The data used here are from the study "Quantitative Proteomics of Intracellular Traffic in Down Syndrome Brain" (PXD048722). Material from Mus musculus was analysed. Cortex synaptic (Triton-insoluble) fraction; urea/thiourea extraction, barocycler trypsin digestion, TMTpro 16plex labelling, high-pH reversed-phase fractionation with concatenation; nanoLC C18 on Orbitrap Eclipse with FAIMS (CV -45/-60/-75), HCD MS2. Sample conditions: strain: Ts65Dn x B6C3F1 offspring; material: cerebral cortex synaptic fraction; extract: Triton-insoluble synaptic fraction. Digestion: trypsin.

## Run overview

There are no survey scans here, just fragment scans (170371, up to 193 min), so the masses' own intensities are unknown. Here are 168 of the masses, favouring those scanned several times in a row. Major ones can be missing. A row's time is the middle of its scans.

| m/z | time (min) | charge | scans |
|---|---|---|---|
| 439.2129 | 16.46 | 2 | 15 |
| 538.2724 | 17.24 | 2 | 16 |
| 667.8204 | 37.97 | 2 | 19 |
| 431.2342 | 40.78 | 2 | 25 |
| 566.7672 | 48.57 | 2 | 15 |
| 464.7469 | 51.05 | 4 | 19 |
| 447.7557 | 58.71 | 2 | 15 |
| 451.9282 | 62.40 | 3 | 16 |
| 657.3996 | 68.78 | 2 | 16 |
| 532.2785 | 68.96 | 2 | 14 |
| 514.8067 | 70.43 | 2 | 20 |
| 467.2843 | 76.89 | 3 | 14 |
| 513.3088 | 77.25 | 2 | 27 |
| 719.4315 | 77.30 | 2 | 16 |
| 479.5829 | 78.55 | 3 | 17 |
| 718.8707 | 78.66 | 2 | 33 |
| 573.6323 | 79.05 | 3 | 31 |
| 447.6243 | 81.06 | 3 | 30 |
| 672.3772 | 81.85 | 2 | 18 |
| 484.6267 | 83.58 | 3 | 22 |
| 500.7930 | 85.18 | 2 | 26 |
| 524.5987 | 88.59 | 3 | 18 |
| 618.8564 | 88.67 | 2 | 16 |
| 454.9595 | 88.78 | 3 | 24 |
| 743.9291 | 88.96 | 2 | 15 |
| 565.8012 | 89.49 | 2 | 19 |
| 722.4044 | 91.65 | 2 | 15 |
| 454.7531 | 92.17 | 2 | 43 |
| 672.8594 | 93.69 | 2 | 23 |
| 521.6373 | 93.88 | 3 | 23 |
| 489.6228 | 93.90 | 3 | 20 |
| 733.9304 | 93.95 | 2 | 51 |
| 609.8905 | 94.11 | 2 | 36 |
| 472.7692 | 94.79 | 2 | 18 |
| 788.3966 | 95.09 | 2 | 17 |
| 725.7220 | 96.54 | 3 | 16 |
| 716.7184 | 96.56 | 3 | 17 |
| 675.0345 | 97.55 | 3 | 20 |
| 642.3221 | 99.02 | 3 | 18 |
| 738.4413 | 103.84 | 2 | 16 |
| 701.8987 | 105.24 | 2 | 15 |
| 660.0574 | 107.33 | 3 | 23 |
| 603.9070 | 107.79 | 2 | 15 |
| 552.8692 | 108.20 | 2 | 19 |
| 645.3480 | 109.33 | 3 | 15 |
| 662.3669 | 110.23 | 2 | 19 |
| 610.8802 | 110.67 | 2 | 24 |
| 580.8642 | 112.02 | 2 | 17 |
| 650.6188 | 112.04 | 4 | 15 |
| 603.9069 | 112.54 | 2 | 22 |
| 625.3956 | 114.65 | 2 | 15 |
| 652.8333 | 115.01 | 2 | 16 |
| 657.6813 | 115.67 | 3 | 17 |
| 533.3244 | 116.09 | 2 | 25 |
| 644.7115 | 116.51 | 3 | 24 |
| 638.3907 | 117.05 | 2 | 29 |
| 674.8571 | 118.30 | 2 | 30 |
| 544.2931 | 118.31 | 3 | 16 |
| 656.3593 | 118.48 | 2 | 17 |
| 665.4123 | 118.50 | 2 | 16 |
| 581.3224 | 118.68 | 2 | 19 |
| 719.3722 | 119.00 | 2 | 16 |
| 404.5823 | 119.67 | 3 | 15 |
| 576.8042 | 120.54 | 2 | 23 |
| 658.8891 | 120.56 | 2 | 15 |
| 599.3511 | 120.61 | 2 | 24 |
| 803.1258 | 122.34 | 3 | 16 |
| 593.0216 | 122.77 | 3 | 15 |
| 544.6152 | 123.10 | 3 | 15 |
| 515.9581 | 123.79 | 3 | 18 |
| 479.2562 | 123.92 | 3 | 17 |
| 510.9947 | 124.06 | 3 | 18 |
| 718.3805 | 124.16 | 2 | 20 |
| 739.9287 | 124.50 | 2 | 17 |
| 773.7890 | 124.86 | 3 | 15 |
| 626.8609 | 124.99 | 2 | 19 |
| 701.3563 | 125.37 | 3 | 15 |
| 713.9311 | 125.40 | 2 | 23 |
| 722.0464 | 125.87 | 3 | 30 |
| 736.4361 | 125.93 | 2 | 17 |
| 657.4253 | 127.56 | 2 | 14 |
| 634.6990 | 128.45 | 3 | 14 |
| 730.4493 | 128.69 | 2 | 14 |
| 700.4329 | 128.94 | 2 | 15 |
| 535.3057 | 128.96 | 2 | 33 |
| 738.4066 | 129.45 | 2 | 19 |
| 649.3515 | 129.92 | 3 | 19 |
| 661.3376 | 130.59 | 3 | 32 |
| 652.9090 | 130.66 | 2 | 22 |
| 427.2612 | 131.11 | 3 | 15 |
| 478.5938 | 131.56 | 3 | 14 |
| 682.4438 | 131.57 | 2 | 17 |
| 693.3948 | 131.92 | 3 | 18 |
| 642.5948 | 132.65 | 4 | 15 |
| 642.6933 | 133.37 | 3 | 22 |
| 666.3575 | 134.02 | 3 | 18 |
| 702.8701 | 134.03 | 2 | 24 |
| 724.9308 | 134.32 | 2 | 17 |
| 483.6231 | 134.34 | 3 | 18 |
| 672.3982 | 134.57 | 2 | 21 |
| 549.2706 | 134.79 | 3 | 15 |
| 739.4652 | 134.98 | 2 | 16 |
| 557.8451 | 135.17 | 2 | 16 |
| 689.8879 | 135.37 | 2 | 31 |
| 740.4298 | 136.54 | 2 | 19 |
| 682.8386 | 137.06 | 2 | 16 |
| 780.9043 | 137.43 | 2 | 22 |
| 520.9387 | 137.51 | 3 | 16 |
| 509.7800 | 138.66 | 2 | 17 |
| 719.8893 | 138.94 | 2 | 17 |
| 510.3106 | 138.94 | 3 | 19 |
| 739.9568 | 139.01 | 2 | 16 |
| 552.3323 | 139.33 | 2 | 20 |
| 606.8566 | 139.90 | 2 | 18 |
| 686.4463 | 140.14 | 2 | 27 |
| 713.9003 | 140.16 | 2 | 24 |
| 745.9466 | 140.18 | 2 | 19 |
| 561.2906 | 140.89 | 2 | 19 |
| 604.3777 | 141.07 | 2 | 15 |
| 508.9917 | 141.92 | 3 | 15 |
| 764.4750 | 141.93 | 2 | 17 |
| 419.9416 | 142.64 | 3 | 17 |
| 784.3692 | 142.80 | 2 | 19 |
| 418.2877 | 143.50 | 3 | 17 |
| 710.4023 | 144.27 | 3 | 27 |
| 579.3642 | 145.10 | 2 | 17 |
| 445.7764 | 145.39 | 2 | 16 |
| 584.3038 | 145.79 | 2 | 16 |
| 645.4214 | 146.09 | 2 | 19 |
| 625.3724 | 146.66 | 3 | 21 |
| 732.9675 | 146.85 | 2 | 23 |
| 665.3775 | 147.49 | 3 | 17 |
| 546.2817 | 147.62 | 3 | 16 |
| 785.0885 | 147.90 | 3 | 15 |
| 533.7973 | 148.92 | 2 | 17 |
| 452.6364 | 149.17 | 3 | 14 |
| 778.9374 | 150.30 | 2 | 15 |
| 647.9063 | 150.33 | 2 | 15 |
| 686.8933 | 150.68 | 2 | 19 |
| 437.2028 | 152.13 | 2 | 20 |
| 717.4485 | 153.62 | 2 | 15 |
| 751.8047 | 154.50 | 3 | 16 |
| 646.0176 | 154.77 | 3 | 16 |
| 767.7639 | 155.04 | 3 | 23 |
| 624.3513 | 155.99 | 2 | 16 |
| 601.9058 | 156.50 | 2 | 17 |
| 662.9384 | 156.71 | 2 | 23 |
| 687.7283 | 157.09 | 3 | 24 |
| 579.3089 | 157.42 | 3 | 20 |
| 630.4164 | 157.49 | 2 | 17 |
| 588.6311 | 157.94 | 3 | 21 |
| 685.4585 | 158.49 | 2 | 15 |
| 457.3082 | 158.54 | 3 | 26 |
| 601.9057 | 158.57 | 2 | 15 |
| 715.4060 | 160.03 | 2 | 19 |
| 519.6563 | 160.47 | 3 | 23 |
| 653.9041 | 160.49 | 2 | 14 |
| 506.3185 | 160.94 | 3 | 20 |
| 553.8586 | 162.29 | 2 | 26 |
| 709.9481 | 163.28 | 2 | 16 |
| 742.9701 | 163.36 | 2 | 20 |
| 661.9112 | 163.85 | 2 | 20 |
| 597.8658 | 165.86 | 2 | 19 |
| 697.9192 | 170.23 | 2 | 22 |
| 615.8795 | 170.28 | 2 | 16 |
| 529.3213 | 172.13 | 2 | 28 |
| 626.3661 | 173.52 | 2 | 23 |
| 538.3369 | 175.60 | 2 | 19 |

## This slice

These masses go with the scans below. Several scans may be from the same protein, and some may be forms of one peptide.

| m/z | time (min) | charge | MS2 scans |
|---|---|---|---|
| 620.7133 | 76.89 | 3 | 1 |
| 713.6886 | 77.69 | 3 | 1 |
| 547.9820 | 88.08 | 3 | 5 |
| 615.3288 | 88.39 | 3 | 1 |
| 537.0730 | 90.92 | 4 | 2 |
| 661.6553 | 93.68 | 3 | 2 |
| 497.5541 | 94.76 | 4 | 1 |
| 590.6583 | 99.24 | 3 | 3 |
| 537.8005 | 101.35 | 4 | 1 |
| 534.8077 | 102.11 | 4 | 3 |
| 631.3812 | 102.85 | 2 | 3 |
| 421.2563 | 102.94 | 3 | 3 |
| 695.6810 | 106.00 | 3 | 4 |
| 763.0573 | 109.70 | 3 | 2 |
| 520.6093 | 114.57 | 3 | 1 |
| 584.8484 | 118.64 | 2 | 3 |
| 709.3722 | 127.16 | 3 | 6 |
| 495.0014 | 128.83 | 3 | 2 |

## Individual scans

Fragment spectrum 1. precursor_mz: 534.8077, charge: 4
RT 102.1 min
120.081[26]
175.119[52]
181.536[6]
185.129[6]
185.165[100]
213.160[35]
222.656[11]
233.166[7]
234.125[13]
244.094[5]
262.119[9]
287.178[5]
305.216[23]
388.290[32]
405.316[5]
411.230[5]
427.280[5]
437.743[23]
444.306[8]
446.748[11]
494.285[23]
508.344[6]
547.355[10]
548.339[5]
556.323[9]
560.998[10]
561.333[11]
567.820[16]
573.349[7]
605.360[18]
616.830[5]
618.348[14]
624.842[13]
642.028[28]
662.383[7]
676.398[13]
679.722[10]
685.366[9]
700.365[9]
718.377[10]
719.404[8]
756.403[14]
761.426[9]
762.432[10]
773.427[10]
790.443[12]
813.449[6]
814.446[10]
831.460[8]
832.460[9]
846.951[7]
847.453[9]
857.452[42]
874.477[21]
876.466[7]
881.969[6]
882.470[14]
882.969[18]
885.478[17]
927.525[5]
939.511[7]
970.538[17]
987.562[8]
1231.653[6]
Annotation: 120.081 = F immonium | 175.119 = y1 | 185.129 = int(LA) | 185.165 = a2 | 213.160 = b2 | 222.656 = y3 2+ | 234.125 = int(NF-CO) | 244.094 = int(AGD) | 262.119 = int(NF) | 287.178 = y4 2+ | 305.216 = cleaved tag | 427.280 = y3-NH3 | 437.743 = y7 2+ | 444.306 = y3 | 494.285 = y8 2+ | 547.355 = int(K[+304.2071]N) | 548.339 = int(DK[+304.2071]) | 556.323 = y4-NH3 | 560.998 = y11 3+ | 561.333 = y11 3+ 13C | 567.820 = y9 2+ | 573.349 = y4 | 605.360 = int(GDK[+304.2071]) | 618.348 = y13 3+ | 624.842 = y10 2+ | 642.028 = y14 3+ | 662.383 = int(DK[+304.2071]N) | 676.398 = int(AGDK[+304.2071]) | 679.722 = y15 3+ | 685.366 = y5-NH3 | 719.404 = int(GDK[+304.2071]N) | 756.403 = y6-NH3 | 773.427 = y6 | 857.452 = y7-NH3 | 874.477 = y7 | 970.538 = y8-NH3 | 987.562 = y8 | 1231.653 = y10-NH3
Interpretation: VLAGDK[+304.2071]NFITAEELRR
Est. probability: 0.99

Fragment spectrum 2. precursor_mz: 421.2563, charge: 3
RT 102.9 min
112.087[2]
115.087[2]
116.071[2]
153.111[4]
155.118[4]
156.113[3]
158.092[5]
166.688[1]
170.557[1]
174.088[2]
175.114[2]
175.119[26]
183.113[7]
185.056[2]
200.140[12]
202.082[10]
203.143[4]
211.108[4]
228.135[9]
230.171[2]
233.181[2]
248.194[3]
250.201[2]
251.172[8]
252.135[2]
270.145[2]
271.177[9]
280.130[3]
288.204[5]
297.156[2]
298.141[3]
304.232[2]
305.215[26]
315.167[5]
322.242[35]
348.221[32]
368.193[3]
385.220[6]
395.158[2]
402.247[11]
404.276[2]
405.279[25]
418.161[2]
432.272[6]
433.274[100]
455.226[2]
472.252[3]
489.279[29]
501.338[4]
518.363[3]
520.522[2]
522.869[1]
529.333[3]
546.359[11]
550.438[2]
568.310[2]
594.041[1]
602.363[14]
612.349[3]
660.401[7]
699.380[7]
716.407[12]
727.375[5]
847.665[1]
Annotation: 112.087 = R-NH3 immonium | 158.092 = y1-NH3 | 174.088 = int(SN-CO) | 175.119 = y1 | 200.140 = int(IN-CO) | 202.082 = int(SN) | 228.135 = int(IN) | 271.177 = y2-NH3 | 288.204 = y2 | 297.156 = int(NLS-H2O) | 305.215 = cleaved tag | 315.167 = int(NLS) | 385.220 = y3-NH3 | 402.247 = y3 | 405.279 = a1 | 433.274 = b1 | 472.252 = y4-NH3 | 489.279 = y4 | 518.363 = a2 | 529.333 = b2-NH3 | 546.359 = b2 | 602.363 = y5 | 660.401 = b3 | 699.380 = y6-NH3 | 716.407 = y6
Interpretation: [+304.2071]-QINLSNIR
Est. probability: 0.99

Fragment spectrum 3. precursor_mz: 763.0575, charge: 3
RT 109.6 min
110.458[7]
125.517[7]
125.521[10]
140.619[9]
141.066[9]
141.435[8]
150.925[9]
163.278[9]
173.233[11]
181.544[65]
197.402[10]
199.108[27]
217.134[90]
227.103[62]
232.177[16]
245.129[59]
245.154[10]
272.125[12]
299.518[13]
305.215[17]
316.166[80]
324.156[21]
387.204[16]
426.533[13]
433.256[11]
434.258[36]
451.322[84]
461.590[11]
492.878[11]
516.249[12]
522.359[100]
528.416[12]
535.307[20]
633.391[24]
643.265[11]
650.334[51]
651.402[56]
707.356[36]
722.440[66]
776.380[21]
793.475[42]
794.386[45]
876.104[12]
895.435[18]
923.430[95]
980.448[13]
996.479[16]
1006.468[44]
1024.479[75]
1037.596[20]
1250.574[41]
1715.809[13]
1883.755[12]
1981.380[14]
Annotation: 199.108 = int(TP) | 217.134 = int(PF-CO) | 227.103 = int(PE) | 245.129 = int(PF) | 272.125 = int(AAE) | 305.215 = cleaved tag | 316.166 = int(PFA) | 324.156 = int(PEP) | 387.204 = int(PFAA) | 434.258 = b1 | 451.322 = y1 | 516.249 = int(PFAAE) | 522.359 = y2 | 535.307 = b2 | 633.391 = y3-H2O | 650.334 = b3 | 651.402 = y3 | 707.356 = b4 | 722.440 = y4 | 776.380 = b5-H2O | 793.475 = y5 | 794.386 = b5 | 895.435 = a6 | 923.430 = b6 | 996.479 = a7 | 1006.468 = b7-H2O | 1024.479 = b7 | 1037.596 = y7 | 1250.574 = b9
Interpretation: [+304.2071]-ETDGSETPEPFAAEAK[+304.2071]
Est. probability: 0.99

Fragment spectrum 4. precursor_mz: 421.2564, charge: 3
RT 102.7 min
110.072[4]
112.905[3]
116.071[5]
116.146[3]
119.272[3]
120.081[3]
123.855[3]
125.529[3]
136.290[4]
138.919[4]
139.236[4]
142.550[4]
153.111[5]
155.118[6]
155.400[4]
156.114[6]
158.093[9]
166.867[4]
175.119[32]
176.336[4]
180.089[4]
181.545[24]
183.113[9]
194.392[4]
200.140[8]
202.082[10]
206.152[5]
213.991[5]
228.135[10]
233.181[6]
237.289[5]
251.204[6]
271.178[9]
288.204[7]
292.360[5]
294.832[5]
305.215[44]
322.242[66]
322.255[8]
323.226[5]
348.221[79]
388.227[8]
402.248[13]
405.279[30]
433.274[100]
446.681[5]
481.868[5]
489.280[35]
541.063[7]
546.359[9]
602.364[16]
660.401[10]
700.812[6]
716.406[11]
The same precursor as scan 2 and at about the same time. Shared peaks include scan 2's b2, b3, y1, y2, y3, y4, y5 and y6.
Annotation: 158.093 = y1-NH3 | 175.119 = y1 | 200.140 = int(IN-CO) | 202.082 = int(SN) | 228.135 = int(IN) | 271.178 = y2-NH3 | 288.204 = y2 | 305.215 = cleaved tag | 402.248 = y3 | 405.279 = a1 | 433.274 = b1 | 489.280 = y4 | 546.359 = b2 | 602.364 = y5 | 660.401 = b3 | 716.406 = y6
Interpretation: [+304.2071]-QINLSNIR
Est. probability: 0.99

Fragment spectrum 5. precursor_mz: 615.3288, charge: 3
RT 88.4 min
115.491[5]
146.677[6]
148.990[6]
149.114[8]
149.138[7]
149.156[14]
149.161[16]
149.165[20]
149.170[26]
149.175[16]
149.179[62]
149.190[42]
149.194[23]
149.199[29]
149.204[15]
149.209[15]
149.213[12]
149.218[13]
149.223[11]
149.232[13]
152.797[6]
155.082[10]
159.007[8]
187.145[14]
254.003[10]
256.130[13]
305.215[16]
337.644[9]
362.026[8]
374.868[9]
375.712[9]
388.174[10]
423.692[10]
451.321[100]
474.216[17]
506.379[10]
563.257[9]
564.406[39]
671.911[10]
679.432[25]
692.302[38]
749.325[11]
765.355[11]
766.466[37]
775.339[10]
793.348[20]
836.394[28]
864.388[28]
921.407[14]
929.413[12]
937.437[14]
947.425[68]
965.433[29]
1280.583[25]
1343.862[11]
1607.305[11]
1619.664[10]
Annotation: 305.215 = cleaved tag | 388.174 = b6-H2O 2+ | 423.692 = b7-H2O 2+ | 451.321 = y1 | 474.216 = b8-H2O 2+ | 563.257 = b4 | 564.406 = y2 | 679.432 = y3 | 692.302 = b5 | 765.355 = a6 | 766.466 = y4 | 775.339 = b6-H2O | 793.348 = b6 | 836.394 = a7 | 864.388 = b7 | 937.437 = a8 | 947.425 = b8-H2O | 965.433 = b8 | 1280.583 = b11
Interpretation: QRDYETATLSDIK[+304.2071]
Est. probability: 0.99

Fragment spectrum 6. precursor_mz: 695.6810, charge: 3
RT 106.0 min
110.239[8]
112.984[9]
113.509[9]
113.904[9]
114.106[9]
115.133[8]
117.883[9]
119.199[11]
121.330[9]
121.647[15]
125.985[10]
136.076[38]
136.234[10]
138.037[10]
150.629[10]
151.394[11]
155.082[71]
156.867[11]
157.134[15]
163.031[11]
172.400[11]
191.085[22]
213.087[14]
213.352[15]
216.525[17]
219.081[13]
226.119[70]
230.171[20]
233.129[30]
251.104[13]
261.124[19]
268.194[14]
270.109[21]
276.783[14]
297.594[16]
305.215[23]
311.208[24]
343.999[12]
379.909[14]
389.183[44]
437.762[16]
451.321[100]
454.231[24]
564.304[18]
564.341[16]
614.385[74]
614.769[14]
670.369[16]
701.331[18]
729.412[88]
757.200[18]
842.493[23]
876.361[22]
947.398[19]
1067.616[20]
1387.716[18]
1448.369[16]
Annotation: 136.076 = Y immonium | 155.082 = b2-CH4SO | 191.085 = a2 | 219.081 = b2 | 226.119 = int(APG) | 270.109 = int(GPD) | 305.215 = cleaved tag | 389.183 = int(PYQ) | 451.321 = y1 | 454.231 = int(PGALD) | 614.385 = y2 | 729.412 = y3 | 842.493 = y4 | 876.361 = b8 | 947.398 = b9 | 1067.616 = y7
Interpretation: M[+15.9949]APYQGPDAAPGALDYK[+304.2071]
Est. probability: 0.99

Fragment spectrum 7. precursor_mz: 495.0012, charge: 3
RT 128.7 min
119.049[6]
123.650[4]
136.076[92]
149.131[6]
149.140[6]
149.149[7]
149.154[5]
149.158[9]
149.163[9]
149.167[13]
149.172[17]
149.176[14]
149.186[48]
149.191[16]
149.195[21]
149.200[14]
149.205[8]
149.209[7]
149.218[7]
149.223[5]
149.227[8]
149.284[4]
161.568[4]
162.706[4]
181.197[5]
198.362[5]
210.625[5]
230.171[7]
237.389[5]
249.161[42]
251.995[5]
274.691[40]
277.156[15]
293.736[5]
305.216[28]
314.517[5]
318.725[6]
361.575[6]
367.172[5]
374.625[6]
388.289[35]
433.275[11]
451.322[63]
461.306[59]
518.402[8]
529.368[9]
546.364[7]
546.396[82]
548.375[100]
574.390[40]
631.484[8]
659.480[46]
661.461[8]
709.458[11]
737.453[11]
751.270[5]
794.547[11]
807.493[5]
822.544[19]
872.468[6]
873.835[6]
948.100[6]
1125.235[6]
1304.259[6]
Annotation: 136.076 = Y immonium | 249.161 = int(LY-CO) | 274.691 = y2 2+ | 277.156 = int(LY) | 305.216 = cleaved tag | 451.322 = y1 | 518.402 = a2 | 529.368 = b2-NH3 | 546.396 = b2 | 548.375 = y2 | 631.484 = a3 | 659.480 = b3 | 661.461 = y3 | 709.458 = int(K[+304.2071]LY) | 794.547 = a4 | 807.493 = y4-NH3 | 822.544 = b4
Interpretation: LK[+304.2071]LYLPK[+304.2071]
Est. probability: 0.95

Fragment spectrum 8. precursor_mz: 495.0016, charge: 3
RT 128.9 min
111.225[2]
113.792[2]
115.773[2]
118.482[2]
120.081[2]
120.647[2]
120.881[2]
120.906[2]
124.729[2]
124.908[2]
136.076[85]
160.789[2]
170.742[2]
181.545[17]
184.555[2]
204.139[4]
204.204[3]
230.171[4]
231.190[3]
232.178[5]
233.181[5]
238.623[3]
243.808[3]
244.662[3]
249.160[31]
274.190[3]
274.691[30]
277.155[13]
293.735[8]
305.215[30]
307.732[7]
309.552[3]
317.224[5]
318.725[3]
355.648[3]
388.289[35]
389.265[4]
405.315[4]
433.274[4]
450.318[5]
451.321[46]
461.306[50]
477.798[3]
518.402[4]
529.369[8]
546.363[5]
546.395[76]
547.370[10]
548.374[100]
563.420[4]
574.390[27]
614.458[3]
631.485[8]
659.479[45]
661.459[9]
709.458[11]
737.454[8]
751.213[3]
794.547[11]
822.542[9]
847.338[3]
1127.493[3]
Same precursor as scan 7 and at about the same time. Recurring here: that scan's b2, b3, b4, y1, y2, y2 2+ and y3.
Annotation: 136.076 = Y immonium | 249.160 = int(LY-CO) | 274.691 = y2 2+ | 277.155 = int(LY) | 305.215 = cleaved tag | 451.321 = y1 | 518.402 = a2 | 529.369 = b2-NH3 | 546.395 = b2 | 548.374 = y2 | 631.485 = a3 | 659.479 = b3 | 661.459 = y3 | 709.458 = int(K[+304.2071]LY) | 794.547 = a4 | 822.542 = b4
Interpretation: LK[+304.2071]LYLPK[+304.2071]
Est. probability: 0.95

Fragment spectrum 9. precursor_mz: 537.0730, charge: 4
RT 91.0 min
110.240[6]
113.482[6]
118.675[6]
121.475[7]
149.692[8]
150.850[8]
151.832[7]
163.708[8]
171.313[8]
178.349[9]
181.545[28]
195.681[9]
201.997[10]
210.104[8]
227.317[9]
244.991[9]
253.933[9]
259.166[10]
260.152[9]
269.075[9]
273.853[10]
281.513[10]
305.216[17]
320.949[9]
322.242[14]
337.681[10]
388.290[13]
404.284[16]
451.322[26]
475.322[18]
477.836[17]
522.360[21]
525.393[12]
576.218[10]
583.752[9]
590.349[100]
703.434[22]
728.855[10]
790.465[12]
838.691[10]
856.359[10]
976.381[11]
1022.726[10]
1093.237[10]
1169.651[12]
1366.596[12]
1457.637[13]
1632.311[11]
Annotation: 305.216 = cleaved tag | 404.284 = b1 | 451.322 = y1 | 475.322 = b2 | 477.836 = y3 2+ | 522.360 = y2 | 590.349 = b3 | 703.434 = b4 | 790.465 = b5
Interpretation: [+304.2071]-VADISGDTQK[+304.2071]AK[+304.2071]
Est. probability: 0.99

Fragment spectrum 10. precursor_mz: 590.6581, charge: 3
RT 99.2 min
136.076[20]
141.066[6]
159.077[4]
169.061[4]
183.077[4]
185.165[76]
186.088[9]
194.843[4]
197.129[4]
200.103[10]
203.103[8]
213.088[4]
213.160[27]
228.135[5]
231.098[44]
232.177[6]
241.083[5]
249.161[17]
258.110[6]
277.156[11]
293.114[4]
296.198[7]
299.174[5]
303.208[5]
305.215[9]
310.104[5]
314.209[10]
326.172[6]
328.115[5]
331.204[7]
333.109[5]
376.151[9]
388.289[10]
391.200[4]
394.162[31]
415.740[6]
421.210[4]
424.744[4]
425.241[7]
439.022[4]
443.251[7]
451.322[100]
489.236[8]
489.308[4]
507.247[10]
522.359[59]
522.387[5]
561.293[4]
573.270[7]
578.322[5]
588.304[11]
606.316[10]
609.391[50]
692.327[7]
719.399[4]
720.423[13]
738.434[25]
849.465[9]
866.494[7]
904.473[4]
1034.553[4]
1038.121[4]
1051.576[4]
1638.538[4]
Annotation: 136.076 = Y immonium | 141.066 = int(SA-H2O) | 159.077 = int(SA) | 185.165 = a2 | 186.088 = int(NA) | 200.103 = int(AQ) | 203.103 = int(TE-CO) | 213.088 = int(TE-H2O) | 213.160 = b2 | 228.135 = int(LN) | 231.098 = int(TE) | 249.161 = int(YL-CO) | 258.110 = int(QE) | 277.156 = int(YL) | 293.114 = int(EY) | 296.198 = b3-H2O | 299.174 = int(LNA) | 305.215 = cleaved tag | 314.209 = b3 | 376.151 = int(TEY-H2O) | 391.200 = int(YLN) | 394.162 = int(TEY) | 424.744 = y5-H2O 2+ | 425.241 = b4-H2O | 443.251 = b4 | 451.322 = y1 | 507.247 = int(ITEY) | 522.359 = y2 | 578.322 = a5 | 588.304 = b5-H2O | 606.316 = b5 | 609.391 = y3 | 719.399 = b6 | 720.423 = y4-H2O | 738.434 = y4 | 849.465 = y5-NH3 | 866.494 = y5 | 904.473 = b8 | 1034.553 = y7-NH3 | 1051.576 = y7
Interpretation: VITEYLNAQESAK[+304.2071]
Est. probability: 0.99

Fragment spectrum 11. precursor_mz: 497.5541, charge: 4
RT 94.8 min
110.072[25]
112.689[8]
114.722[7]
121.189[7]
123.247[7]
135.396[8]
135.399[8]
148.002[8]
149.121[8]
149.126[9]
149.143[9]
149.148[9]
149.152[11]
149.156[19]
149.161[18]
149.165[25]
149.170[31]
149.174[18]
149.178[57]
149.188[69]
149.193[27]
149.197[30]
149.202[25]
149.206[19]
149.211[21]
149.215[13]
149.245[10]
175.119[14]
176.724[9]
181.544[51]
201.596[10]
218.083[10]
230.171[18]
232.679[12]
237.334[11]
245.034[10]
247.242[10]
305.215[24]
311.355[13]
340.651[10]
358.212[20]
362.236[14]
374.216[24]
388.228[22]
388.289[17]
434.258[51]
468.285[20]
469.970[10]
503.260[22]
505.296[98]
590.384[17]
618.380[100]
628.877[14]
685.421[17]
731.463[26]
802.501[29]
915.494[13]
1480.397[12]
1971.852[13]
Annotation: 110.072 = H immonium | 175.119 = y1 | 305.215 = cleaved tag | 358.212 = y6 3+ | 374.216 = y3 | 434.258 = b1 | 468.285 = y5 2+ | 503.260 = y4 | 505.296 = b2 | 590.384 = a3 | 618.380 = b3 | 628.877 = y8 2+ | 685.421 = y9 2+ | 731.463 = b4 | 802.501 = b5
Interpretation: [+304.2071]-EAILAIHK[+304.2071]EAQR
Est. probability: 0.99

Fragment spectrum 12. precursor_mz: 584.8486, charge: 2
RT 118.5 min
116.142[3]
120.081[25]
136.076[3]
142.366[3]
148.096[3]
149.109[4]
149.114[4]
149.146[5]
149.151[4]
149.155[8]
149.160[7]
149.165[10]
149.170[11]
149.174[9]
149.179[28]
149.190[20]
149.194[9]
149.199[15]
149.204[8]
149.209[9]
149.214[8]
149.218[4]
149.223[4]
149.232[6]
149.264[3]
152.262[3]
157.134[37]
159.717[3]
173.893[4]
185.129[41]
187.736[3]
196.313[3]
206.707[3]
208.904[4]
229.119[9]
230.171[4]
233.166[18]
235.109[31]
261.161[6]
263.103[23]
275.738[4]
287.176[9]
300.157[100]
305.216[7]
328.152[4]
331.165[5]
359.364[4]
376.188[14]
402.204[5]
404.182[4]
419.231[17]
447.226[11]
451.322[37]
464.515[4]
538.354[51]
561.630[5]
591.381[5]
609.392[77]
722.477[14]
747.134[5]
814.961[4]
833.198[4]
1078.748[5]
Annotation: 120.081 = F immonium | 157.134 = a2 | 185.129 = b2 | 229.119 = int(LD) | 233.166 = int(FI-CO) | 235.109 = int(DF-CO) | 261.161 = int(FI) | 263.103 = int(DF) | 300.157 = b3 | 305.216 = cleaved tag | 376.188 = int(LDF) | 419.231 = a4 | 447.226 = b4 | 451.322 = y1 | 538.354 = y2 | 591.381 = y3-H2O | 609.392 = y3 | 722.477 = y4
Interpretation: ALDFIASK[+304.2071]
Est. probability: 0.99

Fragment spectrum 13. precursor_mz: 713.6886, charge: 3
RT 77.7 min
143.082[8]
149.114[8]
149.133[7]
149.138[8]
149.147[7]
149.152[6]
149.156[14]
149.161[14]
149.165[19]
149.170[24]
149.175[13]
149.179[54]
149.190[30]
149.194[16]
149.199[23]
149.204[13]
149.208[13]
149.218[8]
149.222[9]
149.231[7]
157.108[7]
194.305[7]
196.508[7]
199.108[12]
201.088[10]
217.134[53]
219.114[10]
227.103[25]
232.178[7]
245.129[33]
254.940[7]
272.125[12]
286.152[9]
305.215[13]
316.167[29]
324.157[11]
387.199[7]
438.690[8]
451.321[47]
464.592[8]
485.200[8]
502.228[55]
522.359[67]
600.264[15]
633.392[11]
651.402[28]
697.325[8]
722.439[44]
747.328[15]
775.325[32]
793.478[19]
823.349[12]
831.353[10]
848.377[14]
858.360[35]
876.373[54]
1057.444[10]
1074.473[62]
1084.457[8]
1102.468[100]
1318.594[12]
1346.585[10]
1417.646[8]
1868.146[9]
Compared with scan 3, the neutral mass is about 148.11 Da lighter. Recurring here: that scan's y1, y2, y3, y4 and y5. Shifted by that mass: that scan's b1 to 286.152 (b2 here), b2 to 387.199 (b3 here), b3 to 502.228 (b4 here), b6 to 775.325 (b7 here), b7 to 876.373 (b8 here).
Annotation: 143.082 = int(AA) | 199.108 = int(TP) | 201.088 = int(AE) | 217.134 = int(PF-CO) | 219.114 = int(FA) | 227.103 = int(PE) | 245.129 = int(PF) | 272.125 = int(AAE) | 286.152 = b2 | 305.215 = cleaved tag | 316.167 = int(PFA) | 324.157 = int(PEP) | 387.199 = b3 | 438.690 = b8 2+ | 451.321 = y1 | 485.200 = b4-NH3 | 502.228 = b4 | 522.359 = y2 | 600.264 = b11 2+ | 633.392 = y3-H2O | 651.402 = y3 | 722.439 = y4 | 747.328 = a7 | 775.325 = b7 | 793.478 = y5 | 848.377 = a8 | 858.360 = b8-H2O | 876.373 = b8 | 1074.473 = a10 | 1084.457 = b10-H2O | 1102.468 = b10 | 1318.594 = a12 | 1346.585 = b12
Interpretation: RETDGSETPEPFAAEAK[+304.2071]
Est. probability: 0.99

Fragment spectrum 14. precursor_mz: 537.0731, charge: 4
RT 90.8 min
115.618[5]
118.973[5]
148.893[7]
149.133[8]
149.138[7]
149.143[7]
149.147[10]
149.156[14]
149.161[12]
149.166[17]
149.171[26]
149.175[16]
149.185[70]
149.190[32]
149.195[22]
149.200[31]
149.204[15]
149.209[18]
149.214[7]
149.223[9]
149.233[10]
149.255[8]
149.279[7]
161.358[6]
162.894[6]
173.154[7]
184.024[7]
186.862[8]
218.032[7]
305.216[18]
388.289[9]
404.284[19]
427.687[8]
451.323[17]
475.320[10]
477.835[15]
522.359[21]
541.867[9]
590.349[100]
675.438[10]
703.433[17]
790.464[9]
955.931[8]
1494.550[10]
The same precursor as scan 9 and at about the same time. Recurring here: that scan's b1, b2, b3, b4, b5, y1, y2 and y3 2+.
Annotation: 305.216 = cleaved tag | 404.284 = b1 | 451.323 = y1 | 475.320 = b2 | 477.835 = y3 2+ | 522.359 = y2 | 541.867 = y4 2+ | 590.349 = b3 | 675.438 = a4 | 703.433 = b4 | 790.464 = b5
Interpretation: [+304.2071]-VADISGDTQK[+304.2071]AK[+304.2071]
Est. probability: 0.99

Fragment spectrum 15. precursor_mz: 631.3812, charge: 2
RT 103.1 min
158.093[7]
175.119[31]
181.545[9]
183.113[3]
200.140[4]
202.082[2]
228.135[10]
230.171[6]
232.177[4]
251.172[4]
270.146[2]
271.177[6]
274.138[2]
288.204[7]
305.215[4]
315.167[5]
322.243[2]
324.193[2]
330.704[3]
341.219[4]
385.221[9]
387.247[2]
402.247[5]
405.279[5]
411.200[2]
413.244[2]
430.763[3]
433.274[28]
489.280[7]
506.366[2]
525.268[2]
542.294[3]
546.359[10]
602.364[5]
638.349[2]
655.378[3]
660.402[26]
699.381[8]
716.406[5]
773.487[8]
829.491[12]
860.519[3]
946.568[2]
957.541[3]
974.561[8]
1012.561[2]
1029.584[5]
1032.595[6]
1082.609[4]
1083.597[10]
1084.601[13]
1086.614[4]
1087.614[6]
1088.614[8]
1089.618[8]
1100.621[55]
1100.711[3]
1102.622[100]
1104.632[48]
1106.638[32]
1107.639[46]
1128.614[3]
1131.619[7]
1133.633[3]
The same neutral mass as scan 4, at another charge and at about the same time. The peaks in common include that scan's b2, b3, y1, y2, y3, y4, y5 and y6.
Annotation: 158.093 = y1-NH3 | 175.119 = y1 | 271.177 = y2-NH3 | 288.204 = y2 | 305.215 = cleaved tag | 315.167 = int(NLS) | 341.219 = int(INL) | 385.221 = y3-NH3 | 402.247 = y3 | 405.279 = a1 | 433.274 = b1 | 489.280 = y4 | 546.359 = b2 | 602.364 = y5 | 660.402 = b3 | 699.381 = y6-NH3 | 716.406 = y6 | 773.487 = b4 | 829.491 = y7 | 860.519 = b5 | 946.568 = a6 | 957.541 = b6-NH3 | 974.561 = b6
Interpretation: [+304.2071]-QINLSNIR
Est. probability: 0.99

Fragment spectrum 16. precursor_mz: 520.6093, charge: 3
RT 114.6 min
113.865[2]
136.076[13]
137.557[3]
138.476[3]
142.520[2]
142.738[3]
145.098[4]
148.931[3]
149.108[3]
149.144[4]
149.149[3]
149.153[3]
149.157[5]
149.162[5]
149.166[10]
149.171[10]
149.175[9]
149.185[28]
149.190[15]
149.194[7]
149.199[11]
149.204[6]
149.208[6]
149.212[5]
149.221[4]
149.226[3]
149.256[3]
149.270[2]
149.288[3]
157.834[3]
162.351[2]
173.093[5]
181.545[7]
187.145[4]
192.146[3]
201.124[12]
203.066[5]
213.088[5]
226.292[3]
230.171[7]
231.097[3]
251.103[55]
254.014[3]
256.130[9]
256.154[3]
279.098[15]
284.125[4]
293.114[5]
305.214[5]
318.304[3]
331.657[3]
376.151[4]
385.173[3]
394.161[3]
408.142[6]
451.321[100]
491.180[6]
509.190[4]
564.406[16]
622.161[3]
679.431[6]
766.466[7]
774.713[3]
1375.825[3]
Relative to scan 5, this peptide measures about 284.16 Da lighter. The peaks in common include scan 5's y1, y2, y3 and y4. Shifted by that mass: scan 5's b4 to 279.098 (b2 here), b5 to 408.142 (b3 here), b6 to 509.190 (b4 here).
Annotation: 136.076 = Y immonium | 145.098 = int(TA-CO) | 173.093 = int(TA) | 201.124 = int(LS) | 203.066 = int(SD) | 213.088 = int(ET-H2O) | 231.097 = int(ET) | 251.103 = a2 | 279.098 = b2 | 293.114 = int(YE) | 305.214 = cleaved tag | 376.151 = int(YET-H2O) | 394.161 = int(YET) | 408.142 = b3 | 451.321 = y1 | 491.180 = b4-H2O | 509.190 = b4 | 564.406 = y2 | 679.431 = y3 | 766.466 = y4
Interpretation: DYETATLSDIK[+304.2071]
Est. probability: 0.99

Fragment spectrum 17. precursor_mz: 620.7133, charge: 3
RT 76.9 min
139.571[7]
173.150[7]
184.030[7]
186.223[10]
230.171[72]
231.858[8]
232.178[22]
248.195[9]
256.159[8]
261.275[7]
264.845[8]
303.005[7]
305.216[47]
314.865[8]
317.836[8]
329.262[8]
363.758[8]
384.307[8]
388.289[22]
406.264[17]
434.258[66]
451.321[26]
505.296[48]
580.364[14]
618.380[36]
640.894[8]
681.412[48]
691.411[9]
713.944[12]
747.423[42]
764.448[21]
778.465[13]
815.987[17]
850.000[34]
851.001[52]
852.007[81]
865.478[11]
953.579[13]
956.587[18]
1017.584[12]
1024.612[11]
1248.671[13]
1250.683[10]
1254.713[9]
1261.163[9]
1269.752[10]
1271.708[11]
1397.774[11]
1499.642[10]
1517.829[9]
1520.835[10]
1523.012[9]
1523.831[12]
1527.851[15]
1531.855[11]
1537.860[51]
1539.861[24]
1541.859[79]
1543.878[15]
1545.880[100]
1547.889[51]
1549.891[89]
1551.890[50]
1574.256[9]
Annotation: 305.216 = cleaved tag | 406.264 = a1 | 434.258 = b1 | 451.321 = y1 | 505.296 = b2 | 580.364 = y2 | 618.380 = b3 | 640.894 = b6 2+ | 681.412 = y3 | 713.944 = y7 2+ | 747.423 = b4
Interpretation: [+304.2071]-EALEK[+304.2071]TEK[+304.2071]
Est. probability: 0.99

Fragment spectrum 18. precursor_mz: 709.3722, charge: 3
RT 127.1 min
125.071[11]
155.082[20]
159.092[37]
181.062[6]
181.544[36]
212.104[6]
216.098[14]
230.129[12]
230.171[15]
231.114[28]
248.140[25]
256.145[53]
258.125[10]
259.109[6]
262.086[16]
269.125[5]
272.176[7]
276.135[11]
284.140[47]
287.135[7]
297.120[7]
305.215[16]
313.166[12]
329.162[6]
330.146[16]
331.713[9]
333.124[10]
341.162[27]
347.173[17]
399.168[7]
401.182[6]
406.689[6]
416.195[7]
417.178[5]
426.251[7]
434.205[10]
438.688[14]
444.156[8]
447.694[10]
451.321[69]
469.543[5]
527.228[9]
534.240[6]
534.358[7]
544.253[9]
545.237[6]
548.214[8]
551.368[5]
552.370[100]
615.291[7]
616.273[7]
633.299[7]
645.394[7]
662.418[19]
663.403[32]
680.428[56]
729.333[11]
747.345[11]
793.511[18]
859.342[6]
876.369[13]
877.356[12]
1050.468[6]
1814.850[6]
Annotation: 155.082 = int(GP) | 159.092 = W immonium | 216.098 = int(SQ) | 248.140 = a2 | 256.145 = int(PW-CO) | 258.125 = b2-H2O | 259.109 = b2-NH3 | 262.086 = int(NM[+15.9949]) | 269.125 = int(ASQ-H2O) | 276.135 = b2 | 284.140 = int(PW) | 287.135 = int(ASQ) | 305.215 = cleaved tag | 329.162 = b3-H2O | 330.146 = b3-NH3 | 331.713 = y3-H2O 2+ | 333.124 = int(ANM[+15.9949]) | 341.162 = int(GPW) | 347.173 = b3 | 401.182 = int(SQAN) | 416.195 = b4-H2O | 417.178 = b4-NH3 | 434.205 = b4 | 451.321 = y1 | 534.358 = y2-H2O | 544.253 = b5-H2O | 545.237 = b5-NH3 | 552.370 = y2 | 615.291 = b6-H2O | 616.273 = b6-NH3 | 633.299 = b6 | 662.418 = y3-H2O | 663.403 = y3-NH3 | 680.428 = y3 | 729.333 = b7-H2O | 747.345 = b7 | 793.511 = y4 | 876.369 = b8-H2O | 877.356 = b8-NH3 | 1050.468 = b10
Interpretation: QFASQANM[+15.9949]VGPWIQTK[+304.2071]
Est. probability: 0.99

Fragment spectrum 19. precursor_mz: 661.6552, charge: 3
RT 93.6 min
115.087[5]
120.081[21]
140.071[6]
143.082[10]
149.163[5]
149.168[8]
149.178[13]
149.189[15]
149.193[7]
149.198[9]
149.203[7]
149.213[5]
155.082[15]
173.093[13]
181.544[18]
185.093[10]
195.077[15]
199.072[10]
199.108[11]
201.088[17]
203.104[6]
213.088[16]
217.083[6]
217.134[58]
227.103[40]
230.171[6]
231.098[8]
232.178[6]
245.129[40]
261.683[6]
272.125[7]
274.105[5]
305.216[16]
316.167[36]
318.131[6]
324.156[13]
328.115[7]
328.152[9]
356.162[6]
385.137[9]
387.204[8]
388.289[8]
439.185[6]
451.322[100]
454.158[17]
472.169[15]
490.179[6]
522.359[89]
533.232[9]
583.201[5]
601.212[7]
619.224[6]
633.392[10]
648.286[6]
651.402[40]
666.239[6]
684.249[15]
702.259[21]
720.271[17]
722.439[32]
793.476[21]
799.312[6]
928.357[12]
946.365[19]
Against scan 3, this peptide measures about 304.21 Da lighter. Recurring here: scan 3's y1, y2, y3, y4 and y5. Moved by the same mass: scan 3's b2 to 231.098, b5 to 490.179, b6 to 619.224, b7 to 720.271, b9 to 946.365.
Annotation: 115.087 = int(AA-CO) | 120.081 = F immonium | 143.082 = int(AA) | 173.093 = int(AE-CO) | 199.072 = int(TD-H2O) | 199.108 = int(TP) | 201.088 = int(AE) | 203.104 = a2 | 213.088 = b2-H2O | 217.083 = int(TD) | 217.134 = int(PF-CO) | 227.103 = int(PE) | 231.098 = b2 | 245.129 = int(PF) | 261.683 = y2 2+ | 272.125 = int(AAE) | 274.105 = int(TDG) | 305.216 = cleaved tag | 316.167 = int(PFA) | 318.131 = a3 | 324.156 = int(PEP) | 328.115 = b3-H2O | 328.152 = int(ETP) | 385.137 = b4-H2O | 387.204 = int(PFAA) | 451.322 = y1 | 472.169 = b5-H2O | 490.179 = b5 | 522.359 = y2 | 601.212 = b6-H2O | 619.224 = b6 | 633.392 = y3-H2O | 651.402 = y3 | 702.259 = b7-H2O | 720.271 = b7 | 722.439 = y4 | 793.476 = y5 | 799.312 = b8-H2O | 928.357 = b9-H2O | 946.365 = b9
Interpretation: ETDGSETPEPFAAEAK[+304.2071]
Est. probability: 0.99

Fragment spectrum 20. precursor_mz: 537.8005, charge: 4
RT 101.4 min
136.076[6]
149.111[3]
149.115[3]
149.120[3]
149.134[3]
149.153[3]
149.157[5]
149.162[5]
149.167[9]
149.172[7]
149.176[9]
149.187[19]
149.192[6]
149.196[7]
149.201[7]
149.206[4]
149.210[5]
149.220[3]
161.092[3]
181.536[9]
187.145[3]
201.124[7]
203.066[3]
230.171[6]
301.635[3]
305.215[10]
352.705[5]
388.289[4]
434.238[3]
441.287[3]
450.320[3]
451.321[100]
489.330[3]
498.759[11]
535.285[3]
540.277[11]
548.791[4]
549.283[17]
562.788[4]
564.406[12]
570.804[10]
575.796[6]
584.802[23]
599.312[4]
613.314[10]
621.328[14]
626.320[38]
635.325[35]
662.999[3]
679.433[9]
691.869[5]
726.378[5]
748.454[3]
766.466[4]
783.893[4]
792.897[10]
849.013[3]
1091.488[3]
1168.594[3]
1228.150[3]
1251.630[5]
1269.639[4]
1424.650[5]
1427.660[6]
Relative to scan 5, this peptide measures about 304.21 Da heavier. Shared peaks include scan 5's y1, y2, y3 and y4. Shifted by that mass: that scan's b7 to 1168.594, b8 to 1269.639.
Annotation: 136.076 = Y immonium | 201.124 = int(LS) | 203.066 = int(SD) | 305.215 = cleaved tag | 352.705 = b3 2+ | 434.238 = b4 2+ | 451.321 = y1 | 498.759 = b5 2+ | 540.277 = b6-H2O 2+ | 549.283 = b6 2+ | 564.406 = y2 | 575.796 = b7-H2O 2+ | 584.802 = b7 2+ | 626.320 = b8-H2O 2+ | 635.325 = b8 2+ | 679.433 = y3 | 691.869 = b9 2+ | 726.378 = b10-H2O 2+ | 748.454 = y4-H2O | 766.466 = y4 | 783.893 = b11-H2O 2+ | 792.897 = b11 2+ | 1168.594 = b7 | 1251.630 = b8-H2O | 1269.639 = b8
Interpretation: [+304.2071]-QRDYETATLSDIK[+304.2071]
Est. probability: 0.99

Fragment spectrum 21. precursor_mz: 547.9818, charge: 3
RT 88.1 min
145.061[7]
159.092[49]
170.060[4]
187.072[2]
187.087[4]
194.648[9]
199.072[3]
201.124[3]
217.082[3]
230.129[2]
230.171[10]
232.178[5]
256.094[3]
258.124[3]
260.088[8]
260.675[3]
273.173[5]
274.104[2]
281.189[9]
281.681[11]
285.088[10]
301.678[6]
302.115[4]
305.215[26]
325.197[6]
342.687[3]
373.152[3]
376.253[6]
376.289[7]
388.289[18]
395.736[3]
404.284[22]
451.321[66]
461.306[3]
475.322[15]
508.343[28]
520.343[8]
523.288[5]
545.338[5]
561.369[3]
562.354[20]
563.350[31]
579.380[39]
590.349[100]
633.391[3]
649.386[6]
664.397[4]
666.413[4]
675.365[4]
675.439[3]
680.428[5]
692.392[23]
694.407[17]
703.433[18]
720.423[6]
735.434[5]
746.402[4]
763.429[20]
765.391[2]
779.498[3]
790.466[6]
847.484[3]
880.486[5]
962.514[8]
Relative to scan 9, this peptide measures about 503.34 Da lighter. Recurring here: that scan's b1, b2, b3, b4, b5 and y1.
Annotation: 145.061 = int(SG) | 187.072 = int(AD) | 199.072 = int(DT-H2O) | 201.124 = int(IS) | 217.082 = int(DT) | 256.094 = int(GDT-H2O) | 260.088 = int(SGD) | 274.104 = int(GDT) | 281.681 = y2-NH3 2+ | 305.215 = cleaved tag | 376.289 = a1 | 404.284 = b1 | 451.321 = y1 | 475.322 = b2 | 561.369 = y2-H2O | 562.354 = a3 | 579.380 = y2 | 590.349 = b3 | 675.439 = a4 | 680.428 = y3 | 703.433 = b4 | 790.466 = b5 | 847.484 = b6 | 962.514 = b7
Interpretation: [+304.2071]-VADISGDTQK[+304.2071]
Est. probability: 0.99

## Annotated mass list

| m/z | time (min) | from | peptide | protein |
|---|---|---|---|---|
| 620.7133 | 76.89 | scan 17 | [+304.2071]-EALEK[+304.2071]TEK[+304.2071] | Actn4 |
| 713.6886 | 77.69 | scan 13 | RETDGSETPEPFAAEAK[+304.2071] | Snd1 |
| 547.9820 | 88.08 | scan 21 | [+304.2071]-VADISGDTQK[+304.2071] | Snd1 |
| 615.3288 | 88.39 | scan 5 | QRDYETATLSDIK[+304.2071] | Actn4 |
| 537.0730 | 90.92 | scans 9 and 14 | [+304.2071]-VADISGDTQK[+304.2071]AK[+304.2071] | Snd1 |
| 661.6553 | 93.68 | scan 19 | ETDGSETPEPFAAEAK[+304.2071] | Snd1 |
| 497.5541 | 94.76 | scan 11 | [+304.2071]-EAILAIHK[+304.2071]EAQR | Actn4 |
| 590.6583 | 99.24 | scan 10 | VITEYLNAQESAK[+304.2071] | Snd1 |
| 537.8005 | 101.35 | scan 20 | [+304.2071]-QRDYETATLSDIK[+304.2071] | Actn4 |
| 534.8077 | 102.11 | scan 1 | VLAGDK[+304.2071]NFITAEELRR | Actn4 |
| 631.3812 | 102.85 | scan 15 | [+304.2071]-QINLSNIR | Snd1 |
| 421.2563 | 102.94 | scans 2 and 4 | [+304.2071]-QINLSNIR | Snd1 |
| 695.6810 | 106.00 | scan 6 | M[+15.9949]APYQGPDAAPGALDYK[+304.2071] | Actn4 |
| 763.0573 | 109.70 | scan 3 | [+304.2071]-ETDGSETPEPFAAEAK[+304.2071] | Snd1 |
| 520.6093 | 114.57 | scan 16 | DYETATLSDIK[+304.2071] | Actn4 |
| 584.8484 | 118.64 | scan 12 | ALDFIASK[+304.2071] | Actn4 (or a close relative) |
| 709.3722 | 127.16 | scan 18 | QFASQANM[+15.9949]VGPWIQTK[+304.2071] | Actn4 |
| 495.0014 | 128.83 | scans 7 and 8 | LK[+304.2071]LYLPK[+304.2071] | Snd1 |

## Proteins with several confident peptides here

- Scans 1, 5, 6, 11, 12, 16, 17, 18 and 20: 8 peptides of Alpha-actinin-4 (Actn4, P57780). These scans cover residues 116-123, 439-451, 515-522, 586-597, 654-669, 855-870 and 884-900 of its 912 residues. 1 of the peptides could also come from a close relative.
- Scans 2, 3, 4, 7, 8, 9, 10, 13, 14, 15, 19 and 21: 7 peptides of Staphylococcal nuclease domain-containing protein 1 (Snd1, Q78PY7). These scans cover residues 48-55, 233-249, 504-515, 540-546 and 874-886 of its 910 residues.